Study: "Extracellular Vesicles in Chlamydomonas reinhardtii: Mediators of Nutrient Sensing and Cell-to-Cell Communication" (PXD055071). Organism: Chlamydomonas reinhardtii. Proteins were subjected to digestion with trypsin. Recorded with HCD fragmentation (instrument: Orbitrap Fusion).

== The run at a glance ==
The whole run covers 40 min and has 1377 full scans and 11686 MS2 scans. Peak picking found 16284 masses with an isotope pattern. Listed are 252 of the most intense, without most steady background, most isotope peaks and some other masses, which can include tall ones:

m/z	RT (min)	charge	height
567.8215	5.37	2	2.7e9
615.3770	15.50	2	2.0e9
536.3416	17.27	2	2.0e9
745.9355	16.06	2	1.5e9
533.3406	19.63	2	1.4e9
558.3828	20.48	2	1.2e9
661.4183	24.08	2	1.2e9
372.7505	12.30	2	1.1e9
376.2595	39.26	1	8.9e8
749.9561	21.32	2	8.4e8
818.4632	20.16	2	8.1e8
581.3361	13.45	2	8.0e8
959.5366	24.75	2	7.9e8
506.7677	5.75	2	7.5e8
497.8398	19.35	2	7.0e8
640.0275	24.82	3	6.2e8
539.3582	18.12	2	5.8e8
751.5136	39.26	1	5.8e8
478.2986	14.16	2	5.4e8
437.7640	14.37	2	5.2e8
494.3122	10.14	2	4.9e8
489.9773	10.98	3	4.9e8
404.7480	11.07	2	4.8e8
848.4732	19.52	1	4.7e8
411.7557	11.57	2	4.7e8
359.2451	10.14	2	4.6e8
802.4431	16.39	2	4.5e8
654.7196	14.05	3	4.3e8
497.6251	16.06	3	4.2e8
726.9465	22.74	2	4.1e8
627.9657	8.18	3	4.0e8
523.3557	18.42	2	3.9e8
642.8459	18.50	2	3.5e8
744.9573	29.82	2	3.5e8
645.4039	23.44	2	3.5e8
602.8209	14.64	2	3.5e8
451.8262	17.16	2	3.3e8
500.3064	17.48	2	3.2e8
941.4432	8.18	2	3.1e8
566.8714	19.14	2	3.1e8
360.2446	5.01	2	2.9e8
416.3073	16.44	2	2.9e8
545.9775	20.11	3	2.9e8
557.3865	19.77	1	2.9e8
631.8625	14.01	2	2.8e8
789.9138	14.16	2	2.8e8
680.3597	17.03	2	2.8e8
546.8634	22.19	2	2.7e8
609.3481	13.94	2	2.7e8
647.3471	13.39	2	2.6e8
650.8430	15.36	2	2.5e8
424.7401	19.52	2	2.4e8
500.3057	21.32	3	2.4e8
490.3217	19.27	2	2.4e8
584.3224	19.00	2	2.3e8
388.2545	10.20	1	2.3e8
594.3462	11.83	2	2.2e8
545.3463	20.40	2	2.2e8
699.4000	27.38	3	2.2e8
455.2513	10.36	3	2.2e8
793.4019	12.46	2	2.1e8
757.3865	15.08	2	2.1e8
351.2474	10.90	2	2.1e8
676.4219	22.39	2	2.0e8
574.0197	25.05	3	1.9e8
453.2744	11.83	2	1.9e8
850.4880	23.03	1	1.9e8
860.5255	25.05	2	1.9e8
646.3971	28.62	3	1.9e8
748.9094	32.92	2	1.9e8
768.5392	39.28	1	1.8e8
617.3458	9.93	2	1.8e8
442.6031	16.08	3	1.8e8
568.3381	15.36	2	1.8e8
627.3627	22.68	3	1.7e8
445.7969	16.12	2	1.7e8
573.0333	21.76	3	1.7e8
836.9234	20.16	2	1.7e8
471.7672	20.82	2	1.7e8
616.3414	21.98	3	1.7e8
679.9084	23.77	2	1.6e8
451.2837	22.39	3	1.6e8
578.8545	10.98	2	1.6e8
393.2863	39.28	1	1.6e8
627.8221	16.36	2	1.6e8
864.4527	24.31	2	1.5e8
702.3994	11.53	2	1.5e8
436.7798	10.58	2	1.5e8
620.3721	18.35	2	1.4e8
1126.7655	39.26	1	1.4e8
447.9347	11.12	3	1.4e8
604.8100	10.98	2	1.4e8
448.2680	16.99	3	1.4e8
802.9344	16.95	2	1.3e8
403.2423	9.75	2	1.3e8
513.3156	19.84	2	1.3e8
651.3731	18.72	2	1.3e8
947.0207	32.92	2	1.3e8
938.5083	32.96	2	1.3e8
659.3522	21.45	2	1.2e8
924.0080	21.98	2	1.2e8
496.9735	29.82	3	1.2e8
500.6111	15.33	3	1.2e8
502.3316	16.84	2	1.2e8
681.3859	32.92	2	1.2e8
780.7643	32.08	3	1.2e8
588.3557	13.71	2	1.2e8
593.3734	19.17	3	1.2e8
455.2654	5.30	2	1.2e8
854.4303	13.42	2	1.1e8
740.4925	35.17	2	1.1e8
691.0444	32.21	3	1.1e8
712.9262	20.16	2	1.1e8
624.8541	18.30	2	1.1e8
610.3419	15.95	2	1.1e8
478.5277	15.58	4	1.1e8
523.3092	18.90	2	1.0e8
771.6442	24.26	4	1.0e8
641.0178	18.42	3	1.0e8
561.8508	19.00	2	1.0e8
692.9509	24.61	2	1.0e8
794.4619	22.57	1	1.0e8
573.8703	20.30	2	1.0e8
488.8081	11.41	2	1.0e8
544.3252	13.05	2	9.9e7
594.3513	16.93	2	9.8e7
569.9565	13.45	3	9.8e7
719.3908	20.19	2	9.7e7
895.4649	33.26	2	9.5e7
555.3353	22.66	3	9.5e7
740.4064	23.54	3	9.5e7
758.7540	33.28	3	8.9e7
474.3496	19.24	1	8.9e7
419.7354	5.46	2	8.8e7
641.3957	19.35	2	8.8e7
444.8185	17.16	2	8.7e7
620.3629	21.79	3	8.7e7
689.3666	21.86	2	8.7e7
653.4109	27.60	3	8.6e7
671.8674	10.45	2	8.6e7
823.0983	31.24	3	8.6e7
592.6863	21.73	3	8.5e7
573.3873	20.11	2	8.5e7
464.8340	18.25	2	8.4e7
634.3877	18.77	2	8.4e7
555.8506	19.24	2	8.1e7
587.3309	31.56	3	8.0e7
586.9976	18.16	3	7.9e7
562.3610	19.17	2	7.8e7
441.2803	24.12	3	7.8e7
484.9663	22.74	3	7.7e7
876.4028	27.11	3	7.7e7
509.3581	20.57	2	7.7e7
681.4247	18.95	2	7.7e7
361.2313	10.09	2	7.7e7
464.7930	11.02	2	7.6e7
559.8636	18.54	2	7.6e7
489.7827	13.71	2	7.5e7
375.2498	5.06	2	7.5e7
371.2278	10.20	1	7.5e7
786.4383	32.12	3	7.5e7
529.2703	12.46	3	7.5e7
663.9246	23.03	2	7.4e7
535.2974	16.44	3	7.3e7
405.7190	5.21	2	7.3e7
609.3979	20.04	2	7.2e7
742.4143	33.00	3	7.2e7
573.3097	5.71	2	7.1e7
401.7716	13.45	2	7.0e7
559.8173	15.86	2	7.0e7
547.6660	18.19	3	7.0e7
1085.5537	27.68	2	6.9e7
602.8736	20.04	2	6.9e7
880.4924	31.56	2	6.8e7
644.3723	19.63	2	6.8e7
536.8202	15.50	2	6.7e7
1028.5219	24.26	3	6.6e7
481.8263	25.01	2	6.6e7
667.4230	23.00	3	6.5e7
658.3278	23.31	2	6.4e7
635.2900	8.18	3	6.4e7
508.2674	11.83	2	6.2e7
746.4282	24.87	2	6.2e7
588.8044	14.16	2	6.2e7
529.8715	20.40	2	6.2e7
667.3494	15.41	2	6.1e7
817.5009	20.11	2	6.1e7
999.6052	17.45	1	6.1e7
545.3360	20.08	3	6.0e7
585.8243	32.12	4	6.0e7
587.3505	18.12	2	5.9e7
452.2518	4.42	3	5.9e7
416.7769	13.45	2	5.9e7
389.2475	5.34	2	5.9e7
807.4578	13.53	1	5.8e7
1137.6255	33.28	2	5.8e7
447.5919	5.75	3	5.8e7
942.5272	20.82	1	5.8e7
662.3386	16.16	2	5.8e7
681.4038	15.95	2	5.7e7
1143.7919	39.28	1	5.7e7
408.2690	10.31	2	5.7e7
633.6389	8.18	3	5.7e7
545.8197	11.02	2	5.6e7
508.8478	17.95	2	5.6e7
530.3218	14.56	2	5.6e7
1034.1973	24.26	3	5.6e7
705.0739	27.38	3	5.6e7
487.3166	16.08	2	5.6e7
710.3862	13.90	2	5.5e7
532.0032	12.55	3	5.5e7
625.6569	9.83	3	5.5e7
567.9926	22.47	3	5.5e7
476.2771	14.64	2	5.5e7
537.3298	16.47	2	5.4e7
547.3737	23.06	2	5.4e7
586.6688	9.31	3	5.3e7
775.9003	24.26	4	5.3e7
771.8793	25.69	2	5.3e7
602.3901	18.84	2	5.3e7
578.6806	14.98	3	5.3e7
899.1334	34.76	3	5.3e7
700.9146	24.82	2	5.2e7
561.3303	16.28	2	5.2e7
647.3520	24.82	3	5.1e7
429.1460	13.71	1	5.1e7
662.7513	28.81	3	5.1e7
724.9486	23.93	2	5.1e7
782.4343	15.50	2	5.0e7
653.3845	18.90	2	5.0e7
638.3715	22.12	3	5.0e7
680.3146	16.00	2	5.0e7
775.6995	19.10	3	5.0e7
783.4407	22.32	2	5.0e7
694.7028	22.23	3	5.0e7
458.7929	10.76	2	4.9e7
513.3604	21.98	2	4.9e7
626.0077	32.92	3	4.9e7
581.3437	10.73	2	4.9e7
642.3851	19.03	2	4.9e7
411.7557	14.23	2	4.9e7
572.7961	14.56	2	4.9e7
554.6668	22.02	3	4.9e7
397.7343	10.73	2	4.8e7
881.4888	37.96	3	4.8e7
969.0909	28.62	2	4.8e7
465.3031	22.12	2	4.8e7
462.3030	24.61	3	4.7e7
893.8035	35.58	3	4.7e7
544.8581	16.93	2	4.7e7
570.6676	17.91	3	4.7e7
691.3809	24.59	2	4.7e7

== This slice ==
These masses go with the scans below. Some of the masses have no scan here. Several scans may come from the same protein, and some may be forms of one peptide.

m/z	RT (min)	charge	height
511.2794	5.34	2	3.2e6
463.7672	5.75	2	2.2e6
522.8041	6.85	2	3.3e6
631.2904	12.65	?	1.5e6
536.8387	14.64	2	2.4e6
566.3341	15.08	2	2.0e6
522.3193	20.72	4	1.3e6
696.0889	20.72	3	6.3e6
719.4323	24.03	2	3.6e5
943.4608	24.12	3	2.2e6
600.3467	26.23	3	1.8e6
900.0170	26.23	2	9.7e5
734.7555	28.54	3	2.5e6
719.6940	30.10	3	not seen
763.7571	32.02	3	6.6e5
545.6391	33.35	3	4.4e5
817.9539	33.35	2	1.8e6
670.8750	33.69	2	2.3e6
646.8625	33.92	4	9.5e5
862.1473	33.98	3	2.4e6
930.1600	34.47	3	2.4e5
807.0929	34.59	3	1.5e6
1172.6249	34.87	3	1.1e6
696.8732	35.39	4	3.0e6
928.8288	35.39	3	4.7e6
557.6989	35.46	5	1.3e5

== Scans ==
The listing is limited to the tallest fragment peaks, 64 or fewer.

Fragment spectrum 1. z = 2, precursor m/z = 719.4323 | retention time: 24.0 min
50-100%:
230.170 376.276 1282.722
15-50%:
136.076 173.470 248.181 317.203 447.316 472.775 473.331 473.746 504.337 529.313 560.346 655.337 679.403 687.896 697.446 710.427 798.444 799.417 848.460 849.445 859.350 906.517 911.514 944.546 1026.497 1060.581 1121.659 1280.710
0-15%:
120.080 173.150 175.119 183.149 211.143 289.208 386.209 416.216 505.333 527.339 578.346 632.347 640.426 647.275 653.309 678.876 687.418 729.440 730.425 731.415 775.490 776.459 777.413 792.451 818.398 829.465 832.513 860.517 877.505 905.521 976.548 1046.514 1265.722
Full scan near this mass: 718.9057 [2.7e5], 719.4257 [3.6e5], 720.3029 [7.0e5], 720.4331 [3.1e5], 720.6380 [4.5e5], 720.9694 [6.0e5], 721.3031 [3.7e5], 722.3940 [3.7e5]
Peak identities: y1 +K[TMT6plex] = 376.276, y2 +W[Oxidation] = 578.346, y4 +GY = 798.444, y5 +L = 911.514, y7 +PI = 1121.659, b1 +[TMT6plex]-S = 317.203, b3 +PI = 527.339, b4 +L = 640.426, b5 +G = 697.446, b6 +Y = 860.517, a1 = 289.208, a6 = 832.513, p-H2O++ = 710.427, imm. Y = 136.076, tag ion = 230.170
Best hit: [TMT6plex]-SPILGYW[Oxidation]K[TMT6plex]
Reliability: fairly high, 90%
Source protein: Glutathione S-transferase class-mu 26 kDa isozyme (P08515, Schistosoma japonicum)

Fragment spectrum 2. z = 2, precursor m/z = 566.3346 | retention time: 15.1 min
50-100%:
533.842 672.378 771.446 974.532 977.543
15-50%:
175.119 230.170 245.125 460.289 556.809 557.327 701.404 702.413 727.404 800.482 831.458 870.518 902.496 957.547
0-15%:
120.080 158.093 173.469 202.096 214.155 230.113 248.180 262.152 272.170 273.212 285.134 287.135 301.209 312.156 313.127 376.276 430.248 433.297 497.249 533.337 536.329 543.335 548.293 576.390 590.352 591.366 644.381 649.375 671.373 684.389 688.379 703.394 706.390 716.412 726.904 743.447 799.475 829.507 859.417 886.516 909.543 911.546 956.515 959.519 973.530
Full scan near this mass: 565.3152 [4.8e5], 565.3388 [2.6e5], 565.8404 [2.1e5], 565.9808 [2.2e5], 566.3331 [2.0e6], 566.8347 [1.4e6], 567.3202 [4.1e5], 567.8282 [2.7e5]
Peak identities: y1 +R = 175.119, y2 +S = 262.152, y4 +VV = 460.289, y6 +LE = 702.413, y7 +E = 831.458, b1 +[TMT6plex]-A = 301.209, b2 +E = 430.248, b3 +L = 543.335, b4 +E = 672.378, b5 +V = 771.446, b6 +V = 870.518, b7 +S = 957.547, y1-NH3 = 158.093, y2-NH3 = 245.125, a1 = 273.212, a4 = 644.381, a5 = 743.447, p-H2O++ = 557.327, tag ion = 230.170
Best hit: [TMT6plex]-AELEVVSR
Reliability: high, 99%
Source protein: Myosin heavy chain (CHLRE_16g658650v5, A0A2K3CTD1)

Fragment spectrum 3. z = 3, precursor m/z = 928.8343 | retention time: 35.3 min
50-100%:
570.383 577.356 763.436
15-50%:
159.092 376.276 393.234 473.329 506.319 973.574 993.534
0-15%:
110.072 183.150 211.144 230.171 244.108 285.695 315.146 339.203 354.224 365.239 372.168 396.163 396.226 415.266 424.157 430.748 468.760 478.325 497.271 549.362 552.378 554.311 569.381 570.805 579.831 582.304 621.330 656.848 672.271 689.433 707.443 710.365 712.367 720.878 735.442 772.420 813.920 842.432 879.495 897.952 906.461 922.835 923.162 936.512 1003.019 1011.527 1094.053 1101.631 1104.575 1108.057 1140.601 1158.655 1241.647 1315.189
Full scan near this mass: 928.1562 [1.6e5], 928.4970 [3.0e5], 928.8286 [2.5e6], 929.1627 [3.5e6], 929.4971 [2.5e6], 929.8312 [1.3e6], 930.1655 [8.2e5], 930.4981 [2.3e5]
Peak identities: y1 +K[TMT6plex] = 376.276, y2 +P = 473.329, y3 +P = 570.383, y3++ = 285.695, y4 +H = 707.443, y4++ = 354.224, y6 +GD = 879.495, y7 +G = 936.512, y7++ = 468.760, y8 +G = 993.534, y8++ = 497.271, y9 +F = 1140.601, y9++ = 570.805, y10 +T = 1241.647, y10++ = 621.330, y11++ +A = 656.848, y12++ +Q = 720.878, y13++ +W = 813.920, y14++ +G = 842.432, y15++ +Q = 906.461, y17++ +PL = 1011.527, y18++ +W = 1104.575, b1 +[TMT6plex]-Y = 393.234, b2 +I = 506.319, b3 +A = 577.356, b4 +W = 763.436, b6 +PL = 973.574, b7 +Q = 1101.631, b8 +G = 1158.655, b18++ = 1108.057, y4-H2O = 689.433, y12-NH3++ = 712.367, y15-NH3++ = 897.952, y17-NH3++ = 1003.019, a1 = 365.239, a2 = 478.325, a3 = 549.362, a4 = 735.442, p-H2O+++ = 922.835, p-NH3+++ = 923.162, int PL-CO = 183.150, int PL = 211.144, int GW = 244.108, int WQ = 315.146, int PLQ = 339.203, int QGW = 372.168, int PLQG = 396.226, int PLQGW = 582.304, int PLQGWQ = 710.365, imm. H = 110.072, imm. W = 159.092, tag ion = 230.171
Best hit: [TMT6plex]-YIAWPLQGWQATFGGGDHPPK[TMT6plex]
Reliability: fairly high, 90%
Source protein: Glutathione S-transferase class-mu 26 kDa isozyme (P08515, Schistosoma japonicum)

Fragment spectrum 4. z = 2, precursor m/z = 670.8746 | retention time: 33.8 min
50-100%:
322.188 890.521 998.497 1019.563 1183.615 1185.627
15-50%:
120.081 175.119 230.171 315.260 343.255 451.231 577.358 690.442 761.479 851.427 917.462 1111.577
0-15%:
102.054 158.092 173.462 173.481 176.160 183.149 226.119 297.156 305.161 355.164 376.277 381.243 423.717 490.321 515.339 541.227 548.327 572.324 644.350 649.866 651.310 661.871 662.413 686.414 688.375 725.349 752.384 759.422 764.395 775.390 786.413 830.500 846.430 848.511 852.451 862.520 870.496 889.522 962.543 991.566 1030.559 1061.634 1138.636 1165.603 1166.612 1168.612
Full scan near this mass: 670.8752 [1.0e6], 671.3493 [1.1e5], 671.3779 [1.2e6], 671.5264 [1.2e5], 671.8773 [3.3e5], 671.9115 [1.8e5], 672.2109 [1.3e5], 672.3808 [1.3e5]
Peak identities: y1 +R = 175.119, y2 +F = 322.188, y3 +E = 451.231, y5 +AE = 651.310, y6 +L = 764.395, y7 +S = 851.427, y8 +F = 998.497, b1 +[TMT6plex]-L = 343.255, b2 +F = 490.321, b3 +S = 577.358, b4 +L = 690.442, b5 +A = 761.479, b6 +E = 890.521, b7 +E = 1019.563, y1-NH3 = 158.092, y2-NH3 = 305.161, a1 = 315.260, a6 = 862.520, a7 = 991.566, p-H2O++ = 661.871, imm. E = 102.054, imm. F = 120.081, tag ion = 230.171
Best hit: [TMT6plex]-LFSLAEEFR
Reliability: high, 99%
Source protein: Uncharacterized protein (CHLRE_17g744147v5, A0A2K3CS00)

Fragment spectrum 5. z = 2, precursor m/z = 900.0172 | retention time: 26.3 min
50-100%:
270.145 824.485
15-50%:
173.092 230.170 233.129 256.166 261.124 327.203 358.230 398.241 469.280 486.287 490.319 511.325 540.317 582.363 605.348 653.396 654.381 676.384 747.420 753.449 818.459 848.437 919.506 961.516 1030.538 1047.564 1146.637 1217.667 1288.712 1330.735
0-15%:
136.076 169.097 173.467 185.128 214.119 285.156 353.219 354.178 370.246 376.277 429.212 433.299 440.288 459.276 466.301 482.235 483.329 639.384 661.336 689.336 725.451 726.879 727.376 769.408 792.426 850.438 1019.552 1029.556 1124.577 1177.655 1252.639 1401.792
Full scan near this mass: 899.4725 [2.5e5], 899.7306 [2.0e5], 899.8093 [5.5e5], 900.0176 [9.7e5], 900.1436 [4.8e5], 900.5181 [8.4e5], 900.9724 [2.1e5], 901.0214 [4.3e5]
Peak identities: y1 +K[TMT6plex] = 376.277, y2 +G = 433.299, y3 +G = 490.319, y4 +D = 605.348, y5 +A = 676.384, y6 +A = 747.420, y7 +A = 818.459, y8 +T = 919.506, y9 +Q = 1047.564, y10 +V = 1146.637, y11 +A = 1217.667, y12 +A = 1288.712, y13 +L = 1401.792, b2 +LA = 185.128, b3 +A = 256.166, b4 +A = 327.203, b5 +A = 398.241, b6 +L = 511.325, b7 +A = 582.363, b8 +A = 653.396, y9-H2O = 1029.556, y9-NH3 = 1030.538, b14-NH3 = 1177.655, a5 = 370.246, a6 = 483.329, int TA = 173.092, int AAA = 214.119, int AAAA = 285.156, tag ion = 230.170
Best hit: LAAAALAAVQTAAADGGK[TMT6plex]
Reliability: high, 99%
Source protein: PBP domain-containing protein (CHLRE_15g635067v5, A0A2K3CWD5)

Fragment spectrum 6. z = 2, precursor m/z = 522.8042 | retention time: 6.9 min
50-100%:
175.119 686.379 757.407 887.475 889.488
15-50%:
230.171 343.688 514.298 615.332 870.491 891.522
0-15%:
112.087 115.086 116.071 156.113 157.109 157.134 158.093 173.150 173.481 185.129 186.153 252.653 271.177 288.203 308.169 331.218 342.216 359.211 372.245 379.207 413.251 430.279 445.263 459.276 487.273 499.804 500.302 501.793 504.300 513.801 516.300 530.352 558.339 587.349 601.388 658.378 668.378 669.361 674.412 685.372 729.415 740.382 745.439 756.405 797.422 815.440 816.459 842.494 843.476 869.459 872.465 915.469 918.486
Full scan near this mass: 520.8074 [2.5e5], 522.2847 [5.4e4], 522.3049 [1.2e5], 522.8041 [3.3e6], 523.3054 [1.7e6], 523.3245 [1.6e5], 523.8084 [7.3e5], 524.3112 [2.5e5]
Peak identities: y1 +R = 175.119, y2 +L = 288.203, y4 +AA = 430.279, y5 +Q = 558.339, b1 +[TMT6plex]-E = 359.211, b2 +Q = 487.273, b3 +Q = 615.332, b5 +AA = 757.407, b6 +L = 870.491, y1-H2O = 157.109, y1-NH3 = 158.093, y2-NH3 = 271.177, y3-NH3 = 342.216, y4-NH3 = 413.251, b5-NH3 = 740.382, a1 = 331.218, a2 = 459.276, a5 = 729.415, a6 = 842.494, p-H2O++ = 513.801, p-NH3++ = 514.298, int AL-CO = 157.134, int AL = 185.129, imm. R-NH3 = 112.087, tag ion = 230.171
Best hit: [TMT6plex]-EQQAALR
Reliability: fairly high, 85%
Other possibilities: something unlisted - very low, 15%
Source protein: C-type lectin domain-containing protein (CHLRE_06g309951v5, A0A2K3DRP3)

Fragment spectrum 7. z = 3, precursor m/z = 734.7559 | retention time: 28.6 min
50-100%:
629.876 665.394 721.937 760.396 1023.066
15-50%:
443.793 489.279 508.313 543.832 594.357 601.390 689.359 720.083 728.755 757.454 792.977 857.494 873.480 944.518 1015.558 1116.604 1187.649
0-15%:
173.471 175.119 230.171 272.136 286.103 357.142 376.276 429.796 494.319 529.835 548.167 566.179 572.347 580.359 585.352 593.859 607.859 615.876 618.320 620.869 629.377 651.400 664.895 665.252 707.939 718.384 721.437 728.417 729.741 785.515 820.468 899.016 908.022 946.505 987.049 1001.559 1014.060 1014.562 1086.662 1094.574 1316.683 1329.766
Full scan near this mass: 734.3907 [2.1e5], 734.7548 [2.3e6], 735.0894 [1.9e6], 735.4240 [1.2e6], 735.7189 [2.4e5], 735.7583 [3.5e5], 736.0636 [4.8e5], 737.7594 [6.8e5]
Peak identities: y1 +R = 175.119, y4 +TVN = 489.279, y5 +E = 618.320, y6 +A = 689.359, y7 +A = 760.396, y8 +L = 873.480, y9 +A = 944.518, y10 +A = 1015.558, y11 +T = 1116.604, y12 +A = 1187.649, y13 +E = 1316.683, b4++ = 443.793, b5++ +E = 508.313, b6 +A = 1086.662, b6++ = 543.832, b7++ +T = 594.357, b8++ +A = 629.876, b9++ +A = 665.394, b10++ +L = 721.937, b11++ +A = 757.454, b12++ +A = 792.977, b13++ +E = 857.494, b14++ +T = 908.022, y2-NH3 = 272.136, b7-H2O++ = 585.352, b8-H2O++ = 620.869, b14-H2O++ = 899.016, p-H2O+++ = 728.755, tag ion = 230.171
Best hit: [TMT6plex]-GK[TMT6plex]LEEATAALAAETVNR
Reliability: high, 99%
Source protein: Myosin heavy chain (CHLRE_16g658650v5, A0A2K3CTD1)

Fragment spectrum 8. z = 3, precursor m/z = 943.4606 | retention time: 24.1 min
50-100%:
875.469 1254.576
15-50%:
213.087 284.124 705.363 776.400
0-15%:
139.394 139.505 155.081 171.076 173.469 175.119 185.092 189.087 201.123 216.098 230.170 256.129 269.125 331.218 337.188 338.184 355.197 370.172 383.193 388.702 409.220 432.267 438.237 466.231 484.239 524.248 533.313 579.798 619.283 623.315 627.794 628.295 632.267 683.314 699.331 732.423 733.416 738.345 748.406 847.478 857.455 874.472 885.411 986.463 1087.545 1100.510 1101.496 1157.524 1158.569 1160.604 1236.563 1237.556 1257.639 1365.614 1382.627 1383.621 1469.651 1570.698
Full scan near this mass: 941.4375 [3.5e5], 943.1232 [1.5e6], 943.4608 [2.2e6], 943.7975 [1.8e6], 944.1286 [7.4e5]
Peak identities: y1 +R = 175.119, y2 +Y = 338.184, y3 +A = 409.220, y4 +D = 524.248, y5 +V = 623.315, y6 +D = 738.345, y7 +F = 885.411, y8 +T = 986.463, y9 +N = 1100.510, y10 +G = 1157.524, y11 +P = 1254.576, y11++ = 627.794, y12 +Q = 1382.627, y13 +S = 1469.651, y14 +T = 1570.698, b1 +[TMT6plex]-T = 331.218, b2 +T = 432.267, b3 +T = 533.313, b5 +GD = 705.363, b6 +A = 776.400, b7 +V = 875.469, b9 +PD = 1087.545, b11 +AV = 1257.639, y11-H2O = 1236.563, y11-NH3 = 1237.556, y11-NH3++ = 619.283, y12-NH3 = 1365.614, y12-NH3++ = 683.314, b7-H2O = 857.455, a6 = 748.406, a7 = 847.478, int PG = 155.081, int TS-H2O = 171.076, int PD-CO = 185.092, int TS = 189.087, int VT = 201.123, int PD = 213.087, int SQ = 216.098, int PGN = 269.125, int PDA = 284.124, int SQPG = 370.172, int DAVP = 383.193, int PDAVT = 484.239, int PGNTFD = 632.267, tag ion = 230.170, y11++ M+1 = 628.295, y12 M+1 = 1383.621
Best hit: [TMT6plex]-TTTGDAVPDAVTSQPGNTFDVDAYR isolated at M+1
Reliability: high, 99%
Source protein: C-type lectin domain-containing protein (CHLRE_06g309951v5, A0A2K3DRP3)

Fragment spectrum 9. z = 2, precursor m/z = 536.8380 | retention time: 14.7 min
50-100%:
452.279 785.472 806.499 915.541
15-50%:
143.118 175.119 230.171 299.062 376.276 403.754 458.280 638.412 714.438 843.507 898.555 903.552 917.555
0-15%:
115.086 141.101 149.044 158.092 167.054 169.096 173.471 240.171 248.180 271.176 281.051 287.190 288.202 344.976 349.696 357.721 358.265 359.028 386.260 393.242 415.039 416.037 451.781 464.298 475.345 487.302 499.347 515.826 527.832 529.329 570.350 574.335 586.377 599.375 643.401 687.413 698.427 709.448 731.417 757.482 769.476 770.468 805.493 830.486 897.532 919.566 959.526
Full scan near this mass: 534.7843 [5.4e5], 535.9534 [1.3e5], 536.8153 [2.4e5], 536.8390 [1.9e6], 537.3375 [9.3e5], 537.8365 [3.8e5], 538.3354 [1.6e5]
Peak identities: y1 +R = 175.119, y2 +I = 288.202, y5 +GAA = 487.302, y6 +S = 574.335, y7 +I = 687.413, b1 +[TMT6plex]-G = 287.190, b2 +V = 386.260, b3 +I = 499.347, b4 +S = 586.377, b5 +G = 643.401, b6 +A = 714.438, b7 +A = 785.472, b8 +I = 898.555, y1-NH3 = 158.092, y2-NH3 = 271.176, a2 = 358.265, a7 = 757.482, p-H2O++ = 527.832, tag ion = 230.171
Best hit: [TMT6plex]-GVISGAAIR
Reliability: high, 99%
Source protein: Myosin heavy chain (CHLRE_16g658650v5, A0A2K3CTD1)

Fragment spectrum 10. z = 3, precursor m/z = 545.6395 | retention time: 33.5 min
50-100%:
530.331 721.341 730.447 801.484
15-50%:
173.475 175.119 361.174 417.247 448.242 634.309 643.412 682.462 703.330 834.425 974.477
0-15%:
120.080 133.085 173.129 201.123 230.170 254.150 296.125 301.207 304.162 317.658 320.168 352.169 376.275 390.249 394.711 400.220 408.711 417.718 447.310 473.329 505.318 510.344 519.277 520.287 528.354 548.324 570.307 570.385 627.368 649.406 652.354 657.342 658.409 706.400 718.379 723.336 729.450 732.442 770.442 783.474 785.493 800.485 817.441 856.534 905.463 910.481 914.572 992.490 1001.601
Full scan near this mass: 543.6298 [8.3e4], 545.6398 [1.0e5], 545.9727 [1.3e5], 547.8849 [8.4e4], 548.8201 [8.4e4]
Peak identities: y1 +R = 175.119, y2 +E = 304.162, y3 +L = 417.247, y4 +L = 530.331, y5 +L = 643.412, y6 +S = 730.447, y7 +A = 801.484, y8 +L = 914.572, y9 +S = 1001.601, b1 +[TMT6plex]-A = 301.207, b2 +M[Oxidation] = 448.242, b3 +A = 519.277, b4 +D = 634.309, b5 +S = 721.341, b6 +L = 834.425, b7 +A = 905.463, b8 +S = 992.490, y3-NH3 = 400.220, y7-H2O = 783.474, b4-CH4SO = 570.307, b5-CH4SO = 657.342, b5-H2O = 703.330, b8-H2O = 974.477, int SL-CO = 173.129, int SL = 201.123, tag ion = 230.170
Best hit: [TMT6plex]-AM[Oxidation]ADSLASLLLER
Reliability: high, 99%
Source protein: C-type lectin domain-containing protein (CHLRE_06g309951v5, A0A2K3DRP3)

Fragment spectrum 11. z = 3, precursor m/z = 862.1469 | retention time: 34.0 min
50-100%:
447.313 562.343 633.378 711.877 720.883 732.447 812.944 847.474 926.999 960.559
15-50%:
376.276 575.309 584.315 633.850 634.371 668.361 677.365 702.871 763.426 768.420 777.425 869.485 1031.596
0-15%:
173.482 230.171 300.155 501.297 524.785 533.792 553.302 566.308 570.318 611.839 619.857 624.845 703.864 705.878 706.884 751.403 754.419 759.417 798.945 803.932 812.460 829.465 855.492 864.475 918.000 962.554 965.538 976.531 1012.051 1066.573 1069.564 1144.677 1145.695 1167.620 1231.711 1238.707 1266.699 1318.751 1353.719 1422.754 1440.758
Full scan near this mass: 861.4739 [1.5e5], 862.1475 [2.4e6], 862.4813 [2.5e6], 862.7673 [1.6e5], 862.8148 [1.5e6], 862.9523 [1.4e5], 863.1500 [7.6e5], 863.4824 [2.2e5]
Peak identities: y1 +K[TMT6plex] = 376.276, y2 +A = 447.313, y3 +D = 562.343, y4 +A = 633.378, y5 +V = 732.447, y6 +D = 847.474, y7 +L = 960.559, y8 +A = 1031.596, y9 +L = 1144.677, y10 +S = 1231.711, y11 +S = 1318.751, b2 +[TMT6plex]-RD = 501.297, b4 +SY = 751.403, b5 +L = 864.475, b7 +TT = 1066.573, b7++ = 533.792, b8 +T = 1167.620, b8++ = 584.315, b9 +V = 1266.699, b9++ = 633.850, b10 +S = 1353.719, b10++ = 677.365, b11 +S = 1440.758, b11++ = 720.883, b12++ +L = 777.425, b13++ +A = 812.944, b14++ +L = 869.485, b15++ +D = 926.999, b16++ +V = 976.531, b17++ +A = 1012.051, b18++ +D = 1069.564, y6-H2O = 829.465, b3-H2O = 570.318, b7-H2O++ = 524.785, b8-H2O++ = 575.309, b9-H2O++ = 624.845, b10-H2O++ = 668.361, b11-H2O = 1422.754, b11-H2O++ = 711.877, b12-H2O++ = 768.420, b13-H2O++ = 803.932, b15-H2O++ = 918.000, int ALD = 300.155, tag ion = 230.171
Best hit: [TMT6plex]-RDSYLTTTVSSLALDVADAK[TMT6plex]
Reliability: high, 99%
Source protein: PBP domain-containing protein (CHLRE_15g635067v5, A0A2K3CWD5)

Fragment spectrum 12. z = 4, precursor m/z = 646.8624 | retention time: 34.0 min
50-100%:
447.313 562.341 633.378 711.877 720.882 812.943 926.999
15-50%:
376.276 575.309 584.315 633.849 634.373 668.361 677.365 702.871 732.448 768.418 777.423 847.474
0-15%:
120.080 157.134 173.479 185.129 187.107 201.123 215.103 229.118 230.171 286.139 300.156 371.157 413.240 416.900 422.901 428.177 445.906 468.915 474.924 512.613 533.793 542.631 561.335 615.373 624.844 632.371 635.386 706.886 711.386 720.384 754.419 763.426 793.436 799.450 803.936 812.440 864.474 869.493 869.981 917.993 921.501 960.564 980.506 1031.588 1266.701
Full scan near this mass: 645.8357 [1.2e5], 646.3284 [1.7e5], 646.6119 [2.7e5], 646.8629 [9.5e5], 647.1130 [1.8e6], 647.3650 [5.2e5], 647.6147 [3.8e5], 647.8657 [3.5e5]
Same neutral mass as scan 11, at another charge and at about the same time. The peaks in common include that scan's y1, y2, y3, y4, y5, y6, y7 and y8.
Peak identities: y1 +K[TMT6plex] = 376.276, y2 +A = 447.313, y3 +D = 562.341, y4 +A = 633.378, y5 +V = 732.448, y6 +D = 847.474, y7 +L = 960.564, y8 +A = 1031.588, b5 = 864.474, b7++ +TT = 533.793, b8++ +T = 584.315, b9 +V = 1266.701, b9++ = 633.849, b10++ +S = 677.365, b11++ +S = 720.882, b12++ +L = 777.423, b13++ +A = 812.943, b14++ +L = 869.493, b15++ +D = 926.999, y4-H2O = 615.373, b8-H2O++ = 575.309, b9-H2O++ = 624.844, b10-H2O++ = 668.361, b11-H2O++ = 711.877, b12-H2O++ = 768.418, b13-H2O++ = 803.936, b15-H2O++ = 917.993, int LA-CO = 157.134, int LA = 185.129, int VS = 187.107, int TV = 201.123, int DV = 215.103, int LD = 229.118, int DVA = 286.139, int ALD = 300.156, int LALD = 413.240, tag ion = 230.171
Best hit: [TMT6plex]-RDSYLTTTVSSLALDVADAK[TMT6plex]
Reliability: high, 99%
Source protein: PBP domain-containing protein (CHLRE_15g635067v5, A0A2K3CWD5)

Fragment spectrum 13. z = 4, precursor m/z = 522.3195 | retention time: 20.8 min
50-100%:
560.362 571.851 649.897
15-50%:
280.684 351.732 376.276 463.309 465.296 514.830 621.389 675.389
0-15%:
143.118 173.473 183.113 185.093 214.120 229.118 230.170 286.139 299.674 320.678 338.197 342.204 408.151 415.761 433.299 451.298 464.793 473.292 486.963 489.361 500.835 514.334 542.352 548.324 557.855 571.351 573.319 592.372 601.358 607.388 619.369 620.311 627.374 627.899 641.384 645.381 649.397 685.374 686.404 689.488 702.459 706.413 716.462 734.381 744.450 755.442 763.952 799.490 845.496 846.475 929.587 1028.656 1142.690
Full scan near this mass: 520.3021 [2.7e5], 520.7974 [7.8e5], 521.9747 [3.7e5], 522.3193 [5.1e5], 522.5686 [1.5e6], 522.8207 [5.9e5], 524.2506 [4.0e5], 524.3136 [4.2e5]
Peak identities: y1 +K[TMT6plex] = 376.276, y2 +S = 463.309, y3 +P = 560.362, y3++ = 280.684, y4 +D = 675.389, y4++ = 338.197, y6 +GI = 845.496, b2 +[TMT6plex]-K[TMT6plex]N[Deamidated] = 702.459, b2++ = 351.732, b4++ +GA = 415.761, b5 +V = 929.587, b5++ = 465.296, b6 +V = 1028.656, b6++ = 514.830, b7 +N = 1142.690, b7++ = 571.851, b8++ +V = 621.389, b9++ +G = 649.897, b11++ +ID = 763.952, y3-H2O = 542.352, b9-NH3++ = 641.384, b11-NH3++ = 755.442, int PS = 185.093, int VN = 214.120, int ID = 229.118, int GID = 286.139, tag ion = 230.170
Best hit: [TMT6plex]-K[TMT6plex]N[Deamidated]GAVVNVGIDPSK[TMT6plex]
Reliability: high, 99%
Source protein: Uncharacterized protein (CHLRE_01g040000v5, A8HMG7)

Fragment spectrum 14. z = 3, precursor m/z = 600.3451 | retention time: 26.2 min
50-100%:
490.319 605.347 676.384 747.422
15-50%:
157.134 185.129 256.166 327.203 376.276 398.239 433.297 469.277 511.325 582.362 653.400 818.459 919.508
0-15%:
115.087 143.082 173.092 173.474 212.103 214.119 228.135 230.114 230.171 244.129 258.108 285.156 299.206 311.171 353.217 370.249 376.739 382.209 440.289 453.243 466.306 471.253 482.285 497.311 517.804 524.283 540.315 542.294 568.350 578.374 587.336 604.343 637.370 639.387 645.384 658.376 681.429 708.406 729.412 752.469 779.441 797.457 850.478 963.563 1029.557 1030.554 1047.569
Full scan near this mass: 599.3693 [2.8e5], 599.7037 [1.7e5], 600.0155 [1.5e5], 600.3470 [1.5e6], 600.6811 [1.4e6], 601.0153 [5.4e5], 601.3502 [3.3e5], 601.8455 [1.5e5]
The same neutral mass as scan 5, in a different charge state and at about the same time. Shared peaks include scan 5's y2, y3, y4, y5, y6, y7, y8 and y9.
Peak identities: y1 +K[TMT6plex] = 376.276, y2 +G = 433.297, y3 +G = 490.319, y4 +D = 605.347, y5 +A = 676.384, y6 +A = 747.422, y7 +A = 818.459, y8 +T = 919.508, y9 +Q = 1047.569, y9++ = 524.283, b2 +LA = 185.129, b3 +A = 256.166, b4 +A = 327.203, b5 +A = 398.239, b6 +L = 511.325, b7 +A = 582.362, b8 +A = 653.400, b9 +V = 752.469, y4-H2O = 587.336, y5-H2O = 658.376, y6-H2O = 729.412, y9-H2O = 1029.557, b11-H2O = 963.563, a2 = 157.134, a4 = 299.206, a5 = 370.249, int AA-CO = 115.087, int AA = 143.082, int TA = 173.092, int QT-H2O = 212.103, int AAA = 214.119, int VQ = 228.135, int QT = 230.114, int TAA = 244.129, int AAD = 258.108, int AAAA = 285.156, tag ion = 230.171, y9-H2O M+1 = 1030.554
Best hit: LAAAALAAVQTAAADGGK[TMT6plex]
Reliability: high, 99%
Source protein: PBP domain-containing protein (CHLRE_15g635067v5, A0A2K3CWD5)

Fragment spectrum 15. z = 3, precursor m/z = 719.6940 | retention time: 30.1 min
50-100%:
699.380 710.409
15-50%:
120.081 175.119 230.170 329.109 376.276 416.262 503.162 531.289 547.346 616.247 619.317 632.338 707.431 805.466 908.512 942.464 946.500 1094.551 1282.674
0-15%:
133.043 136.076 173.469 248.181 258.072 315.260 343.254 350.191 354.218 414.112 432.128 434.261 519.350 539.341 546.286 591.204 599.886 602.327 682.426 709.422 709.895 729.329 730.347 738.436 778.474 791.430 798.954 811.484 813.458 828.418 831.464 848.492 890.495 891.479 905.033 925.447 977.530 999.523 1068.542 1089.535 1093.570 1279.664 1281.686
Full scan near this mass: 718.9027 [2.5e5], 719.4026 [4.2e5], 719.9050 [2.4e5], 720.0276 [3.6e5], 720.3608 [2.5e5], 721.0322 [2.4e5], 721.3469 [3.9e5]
Peak identities: y1 +R = 175.119, y3 +QL = 416.262, y4 +N[Deamidated] = 531.289, y5 +A = 602.327, y6 +P = 699.380, y6++ = 350.191, y7 +E = 828.418, y8 +N = 942.464, y9 +F = 1089.535, b2 +[TMT6plex]-FG = 434.261, b3 +L = 547.346, b4 +Y = 710.409, b6 +PT = 908.512, b7 +C[Carbamidomethyl] = 1068.542, y8-NH3 = 925.447, b6-H2O = 890.495, a3 = 519.350, imm. F = 120.081, imm. C(cam) = 133.043, imm. Y = 136.076, tag ion = 230.170
Best hit: [TMT6plex]-FGLYPTC[Carbamidomethyl]FNEPAN[Deamidated]QLR
Reliability: high, 98%
Source protein: Chitin-binding type-4 domain-containing protein (CHLRE_06g273100v5, A0A2K3DNH4)

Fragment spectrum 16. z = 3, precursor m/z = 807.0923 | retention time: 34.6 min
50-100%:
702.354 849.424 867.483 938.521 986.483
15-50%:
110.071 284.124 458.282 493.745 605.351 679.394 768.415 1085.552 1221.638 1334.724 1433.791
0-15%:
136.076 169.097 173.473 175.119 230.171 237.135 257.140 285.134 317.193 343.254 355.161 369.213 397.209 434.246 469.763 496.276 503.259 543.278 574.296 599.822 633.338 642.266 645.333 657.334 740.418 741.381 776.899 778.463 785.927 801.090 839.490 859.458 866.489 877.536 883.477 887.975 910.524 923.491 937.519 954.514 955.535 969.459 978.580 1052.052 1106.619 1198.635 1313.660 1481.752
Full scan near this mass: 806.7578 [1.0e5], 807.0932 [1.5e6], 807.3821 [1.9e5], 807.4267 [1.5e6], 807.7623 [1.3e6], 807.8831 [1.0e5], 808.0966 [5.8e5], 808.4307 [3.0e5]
Peak identities: y1 +R = 175.119, y3 +AA = 317.193, y5 +GE = 503.259, y6 +A = 574.296, y7 +A = 645.333, y8 +G = 702.354, y9 +F = 849.424, y10 +H = 986.483, y10++ = 493.745, y11 +V = 1085.552, y11++ = 543.278, y12 +L = 1198.635, y12++ = 599.822, y13 +D = 1313.660, y13++ = 657.334, y15 +PA = 1481.752, y15++ = 741.381, y16++ +A = 776.899, b1 +[TMT6plex]-L = 343.254, b2 +D = 458.282, b3 +F = 605.351, b4 +Y = 768.415, b5 +V = 867.483, b6 +A = 938.521, b8 +PA = 1106.619, b9 +D = 1221.638, b10 +L = 1334.724, b11 +V = 1433.791, b12++ +H = 785.927, b13++ +F = 859.458, b14++ +G = 887.975, b15++ +A = 923.491, b18++ +AGE = 1052.052, y10-NH3 = 969.459, a4 = 740.418, a5 = 839.490, a6 = 910.524, p-H2O+++ = 801.090, int AP = 169.097, int VH = 237.135, int HF-CO = 257.140, int PAD = 284.124, int HF = 285.134, int APAD = 355.161, int PADL = 397.209, int PADLV = 496.276, int PADLVH = 633.338, imm. H = 110.071, imm. Y = 136.076, tag ion = 230.171
Best hit: [TMT6plex]-LDFYVAPADLVHFGAAGEAAR
Reliability: high, 99%
Source protein: PBP domain-containing protein (CHLRE_15g635067v5, A0A2K3CWD5)

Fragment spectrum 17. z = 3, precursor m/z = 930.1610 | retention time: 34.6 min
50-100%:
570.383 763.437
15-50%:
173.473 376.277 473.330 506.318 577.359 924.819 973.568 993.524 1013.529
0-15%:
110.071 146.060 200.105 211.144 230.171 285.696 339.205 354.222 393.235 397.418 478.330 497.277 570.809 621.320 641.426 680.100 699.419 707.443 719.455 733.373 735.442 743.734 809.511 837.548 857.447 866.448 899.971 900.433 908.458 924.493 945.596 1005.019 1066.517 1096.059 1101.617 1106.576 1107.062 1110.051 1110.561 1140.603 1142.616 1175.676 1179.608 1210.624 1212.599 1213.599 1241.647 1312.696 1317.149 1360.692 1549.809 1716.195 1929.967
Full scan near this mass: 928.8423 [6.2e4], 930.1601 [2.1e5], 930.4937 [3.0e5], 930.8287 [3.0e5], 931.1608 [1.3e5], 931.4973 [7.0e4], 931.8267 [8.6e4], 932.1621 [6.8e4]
Relative to scan 3, this peptide measures about 3.98 Da heavier. Shared peaks include that scan's y4, y4++, y8, y8++, y9, y9++, y10 and y10++. Moved by the same mass, divided by the ion's charge: that scan's b18++ to 1110.051, y15++ to 908.458, y17++ to 1013.529, y18++ to 1106.576.
Peak identities: y1 +K[TMT6plex] = 376.277, y2 +P = 473.330, y3 +P = 570.383, y3++ = 285.696, y4 +H = 707.443, y4++ = 354.222, y8 = 993.524, y8++ = 497.277, y9 +F = 1140.603, y9++ = 570.809, y10 +T = 1241.647, y10++ = 621.320, y11 +A = 1312.696, y15++ = 908.458, y17++ +PL = 1013.529, y18++ +W = 1106.576, b1 +[TMT6plex]-Y = 393.235, b2 +I = 506.318, b3 +A = 577.359, b4 +W = 763.437, b6 +PL = 973.568, b7 +Q = 1101.617, b18++ = 1110.051, y17-NH3++ = 1005.019, a2 = 478.330, a4 = 735.442, p-NH3+++ = 924.493, int QA = 200.105, int PL = 211.144, int PLQ = 339.205, imm. H = 110.071, tag ion = 230.171, p-NH3+++ M+1 = 924.819, b18++ M+1 = 1110.561
Best hit: [TMT6plex]-YIAWPLQGW[Trp->Kynurenin]QATFGGGDHPPK[TMT6plex]
Reliability: fairly high, 85%
Other possibilities: something unlisted - very low, 15%
Source protein: Glutathione S-transferase class-mu 26 kDa isozyme (P08515, Schistosoma japonicum)

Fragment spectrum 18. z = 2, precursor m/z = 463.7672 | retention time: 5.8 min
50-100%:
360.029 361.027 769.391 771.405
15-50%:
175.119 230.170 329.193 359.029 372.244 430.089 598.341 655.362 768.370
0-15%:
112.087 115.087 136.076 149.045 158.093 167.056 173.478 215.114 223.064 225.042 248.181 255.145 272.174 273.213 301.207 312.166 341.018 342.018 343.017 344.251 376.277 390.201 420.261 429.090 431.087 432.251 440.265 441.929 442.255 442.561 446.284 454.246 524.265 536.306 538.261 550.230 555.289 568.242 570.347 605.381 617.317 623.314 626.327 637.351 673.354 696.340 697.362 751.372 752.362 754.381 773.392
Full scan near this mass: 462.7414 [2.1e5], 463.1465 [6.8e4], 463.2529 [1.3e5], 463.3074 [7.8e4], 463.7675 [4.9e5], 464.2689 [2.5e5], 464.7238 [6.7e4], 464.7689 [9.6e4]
Peak identities: y1 +R = 175.119, y2 +P = 272.174, y3 +G = 329.193, y5 +PE = 555.289, y6 +A = 626.327, b1 +[TMT6plex]-A = 301.207, b2 +A = 372.244, b4 +PE = 598.341, b5 +G = 655.362, y1-NH3 = 158.093, y2-NH3 = 255.145, y3-NH3 = 312.166, y5-NH3 = 538.261, b5-H2O = 637.351, a1 = 273.213, a2 = 344.251, a4 = 570.347, imm. R-NH3 = 112.087, tag ion = 230.170
Best hit: [TMT6plex]-AAPEGPR
Reliability: fairly high, 95%
Source protein: Uncharacterized protein (CHLRE_09g395769v5, A0A2K3DEL0)

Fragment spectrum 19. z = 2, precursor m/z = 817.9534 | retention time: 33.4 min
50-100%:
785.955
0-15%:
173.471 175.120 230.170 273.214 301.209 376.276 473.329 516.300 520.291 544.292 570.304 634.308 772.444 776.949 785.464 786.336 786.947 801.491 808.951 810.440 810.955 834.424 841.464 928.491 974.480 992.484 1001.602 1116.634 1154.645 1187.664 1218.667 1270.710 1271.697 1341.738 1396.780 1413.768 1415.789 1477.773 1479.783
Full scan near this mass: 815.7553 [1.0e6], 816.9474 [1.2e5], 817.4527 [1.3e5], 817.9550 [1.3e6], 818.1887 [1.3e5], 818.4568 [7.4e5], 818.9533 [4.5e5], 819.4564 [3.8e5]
The same neutral mass as scan 10, in a different charge state and at about the same time. Recurring here: scan 10's b1, b4, b6, b8, y1, y7 and y9.
Peak identities: y1 +R = 175.120, y7 = 801.491, y9 +SL = 1001.602, y10 +D = 1116.634, y11 +A = 1187.664, b1 +[TMT6plex]-A = 301.209, b4 +M[Oxidation]AD = 634.308, b6 +SL = 834.424, b8 +AS = 992.484, b10 +LL = 1218.667, y12-CH4SO = 1270.710, b7-CH4SO = 841.464, b8-CH4SO = 928.491, b8-H2O = 974.480, a1 = 273.214, p-CH4SO++ = 785.955, p-H2O++ = 808.951, tag ion = 230.170
Best hit: [TMT6plex]-AM[Oxidation]ADSLASLLLER
Reliability: high, 99%
Source protein: C-type lectin domain-containing protein (CHLRE_06g309951v5, A0A2K3DRP3)

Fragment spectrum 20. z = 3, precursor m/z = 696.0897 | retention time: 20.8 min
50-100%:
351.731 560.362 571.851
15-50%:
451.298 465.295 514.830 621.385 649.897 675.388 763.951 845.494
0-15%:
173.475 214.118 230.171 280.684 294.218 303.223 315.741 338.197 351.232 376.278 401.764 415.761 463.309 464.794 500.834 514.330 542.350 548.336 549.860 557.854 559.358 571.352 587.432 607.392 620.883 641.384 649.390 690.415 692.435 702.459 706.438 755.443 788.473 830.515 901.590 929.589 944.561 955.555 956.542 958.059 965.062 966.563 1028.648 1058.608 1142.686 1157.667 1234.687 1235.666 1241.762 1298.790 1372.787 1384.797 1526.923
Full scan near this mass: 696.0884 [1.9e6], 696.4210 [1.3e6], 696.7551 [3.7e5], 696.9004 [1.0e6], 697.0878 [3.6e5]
Same neutral mass as scan 13, in a different charge state and at about the same time. Recurring here: scan 13's b11++, y1, y2, y3, y3++, y4, y4++ and y6.
Peak identities: y1 +K[TMT6plex] = 376.278, y2 +S = 463.309, y3 +P = 560.362, y3++ = 280.684, y4 +D = 675.388, y4++ = 338.197, y5 +I = 788.473, y6 +G = 845.494, y7 +V = 944.561, y8 +N = 1058.608, y9 +V = 1157.667, y12 +GAV = 1384.797, b1 +[TMT6plex]-K[TMT6plex] = 587.432, b1++ = 294.218, b2 +N[Deamidated] = 702.459, b2++ = 351.731, b4 +GA = 830.515, b4++ = 415.761, b5 +V = 929.589, b5++ = 465.295, b6 +V = 1028.648, b6++ = 514.830, b7 +N = 1142.686, b7++ = 571.851, b8 +V = 1241.762, b8++ = 621.385, b9 +G = 1298.790, b9++ = 649.897, b10++ +I = 706.438, b11++ +D = 763.951, y3-H2O = 542.350, b9-NH3++ = 641.384, b11-NH3++ = 755.443, a5 = 901.590, p-NH3+++ = 690.415, int VN = 214.118, tag ion = 230.171
Best hit: [TMT6plex]-K[TMT6plex]N[Deamidated]GAVVNVGIDPSK[TMT6plex]
Reliability: high, 99%
Source protein: Uncharacterized protein (CHLRE_01g040000v5, A8HMG7)

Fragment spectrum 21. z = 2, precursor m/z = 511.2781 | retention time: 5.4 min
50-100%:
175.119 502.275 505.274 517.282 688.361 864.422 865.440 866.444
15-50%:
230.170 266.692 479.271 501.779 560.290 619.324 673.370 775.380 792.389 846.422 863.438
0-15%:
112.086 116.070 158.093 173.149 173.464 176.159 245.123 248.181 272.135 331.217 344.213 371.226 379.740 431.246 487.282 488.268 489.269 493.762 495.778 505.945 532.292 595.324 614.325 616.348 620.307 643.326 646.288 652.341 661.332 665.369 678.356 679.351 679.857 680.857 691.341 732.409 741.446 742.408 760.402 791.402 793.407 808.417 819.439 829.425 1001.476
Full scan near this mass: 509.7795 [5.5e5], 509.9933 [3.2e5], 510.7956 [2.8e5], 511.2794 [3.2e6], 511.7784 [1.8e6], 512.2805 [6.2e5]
Peak identities: y1 +R = 175.119, y5 = 505.274, y6 +D = 620.307, y7 +A = 691.341, b1 +[TMT6plex]-T = 331.217, b3 +AD = 517.282, b4 +V = 616.348, b5 +G = 673.370, b6 +S = 760.402, y1-NH3 = 158.093, y2-NH3 = 245.123, b7-H2O = 829.425, a6 = 732.409, p-H2O++ = 502.275, imm. R-NH3 = 112.086, tag ion = 230.170
Best hit: [TMT6plex]-TADVGSSR
Reliability: high, 99%
Source protein: PBP domain-containing protein (CHLRE_15g635067v5, A0A2K3CWD5)

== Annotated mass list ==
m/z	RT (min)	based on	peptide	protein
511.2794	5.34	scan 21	[TMT6plex]-TADVGSSR	PBP domain-containing protein (A0A2K3CWD5)
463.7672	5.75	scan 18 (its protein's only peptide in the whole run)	[TMT6plex]-AAPEGPR	Uncharacterized protein (A0A2K3DEL0) (rests on one peptide)
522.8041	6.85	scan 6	[TMT6plex]-EQQAALR	C-type lectin domain-containing protein (A0A2K3DRP3)
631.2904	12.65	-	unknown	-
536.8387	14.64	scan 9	[TMT6plex]-GVISGAAIR	Myosin heavy chain (A0A2K3CTD1)
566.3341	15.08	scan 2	[TMT6plex]-AELEVVSR	Myosin heavy chain (A0A2K3CTD1)
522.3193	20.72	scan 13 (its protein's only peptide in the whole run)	[TMT6plex]-K[TMT6plex]N[Deamidated]GAVVNVGIDPSK[TMT6plex]	Uncharacterized protein (A8HMG7) (rests on one peptide)
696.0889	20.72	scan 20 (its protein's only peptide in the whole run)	[TMT6plex]-K[TMT6plex]N[Deamidated]GAVVNVGIDPSK[TMT6plex]	Uncharacterized protein (A8HMG7) (rests on one peptide)
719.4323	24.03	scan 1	[TMT6plex]-SPILGYW[Oxidation]K[TMT6plex]	Glutathione S-transferase class-mu 26 kDa isozyme (P08515)
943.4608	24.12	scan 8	[TMT6plex]-TTTGDAVPDAVTSQPGNTFDVDAYR isolated at M+1	C-type lectin domain-containing protein (A0A2K3DRP3)
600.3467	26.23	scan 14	LAAAALAAVQTAAADGGK[TMT6plex]	PBP domain-containing protein (A0A2K3CWD5)
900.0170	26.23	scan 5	LAAAALAAVQTAAADGGK[TMT6plex]	PBP domain-containing protein (A0A2K3CWD5)
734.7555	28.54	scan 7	[TMT6plex]-GK[TMT6plex]LEEATAALAAETVNR	Myosin heavy chain (A0A2K3CTD1)
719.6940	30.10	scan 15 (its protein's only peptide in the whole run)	[TMT6plex]-FGLYPTC[Carbamidomethyl]FNEPAN[Deamidated]QLR	Chitin-binding type-4 domain-containing protein (A0A2K3DNH4) (rests on one peptide)
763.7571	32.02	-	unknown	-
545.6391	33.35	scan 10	[TMT6plex]-AM[Oxidation]ADSLASLLLER	C-type lectin domain-containing protein (A0A2K3DRP3)
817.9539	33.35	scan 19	[TMT6plex]-AM[Oxidation]ADSLASLLLER	C-type lectin domain-containing protein (A0A2K3DRP3)
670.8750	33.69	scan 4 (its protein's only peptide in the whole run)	[TMT6plex]-LFSLAEEFR	Uncharacterized protein (A0A2K3CS00) (rests on one peptide)
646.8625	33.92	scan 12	[TMT6plex]-RDSYLTTTVSSLALDVADAK[TMT6plex]	PBP domain-containing protein (A0A2K3CWD5)
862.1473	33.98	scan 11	[TMT6plex]-RDSYLTTTVSSLALDVADAK[TMT6plex]	PBP domain-containing protein (A0A2K3CWD5)
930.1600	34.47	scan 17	[TMT6plex]-YIAWPLQGW[Trp->Kynurenin]QATFGGGDHPPK[TMT6plex]	Glutathione S-transferase class-mu 26 kDa isozyme (P08515)
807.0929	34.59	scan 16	[TMT6plex]-LDFYVAPADLVHFGAAGEAAR	PBP domain-containing protein (A0A2K3CWD5)
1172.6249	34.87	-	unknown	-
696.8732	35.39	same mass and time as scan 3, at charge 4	[TMT6plex]-YIAWPLQGWQATFGGGDHPPK[TMT6plex]	Glutathione S-transferase class-mu 26 kDa isozyme (P08515)
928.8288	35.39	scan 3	[TMT6plex]-YIAWPLQGWQATFGGGDHPPK[TMT6plex]	Glutathione S-transferase class-mu 26 kDa isozyme (P08515)
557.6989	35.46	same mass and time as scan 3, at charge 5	[TMT6plex]-YIAWPLQGWQATFGGGDHPPK[TMT6plex]	Glutathione S-transferase class-mu 26 kDa isozyme (P08515)

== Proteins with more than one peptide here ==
- Scans 1, 3 and 17: 2 peptides of Glutathione S-transferase class-mu 26 kDa isozyme (P08515, Schistosoma japonicum). These scans cover residues 2-9 and 198-218 of its 218 residues.
- Scans 2, 7 and 9: 3 peptides of Myosin heavy chain (CHLRE_16g658650v5, A0A2K3CTD1). These scans cover residues 235-243 and 959-983 of its 1663 residues.
- Scans 5, 11, 12, 14, 16 and 21: 4 peptides of PBP domain-containing protein (CHLRE_15g635067v5, A0A2K3CWD5). These scans cover residues 207-214, 414-433, 628-648 and 681-698 of its 857 residues.
- Scans 6, 8, 10 and 19: 3 peptides of C-type lectin domain-containing protein (CHLRE_06g309951v5, A0A2K3DRP3). These scans cover residues 3654-3678, 5589-5595 and 6455-6467 of its 7988 residues.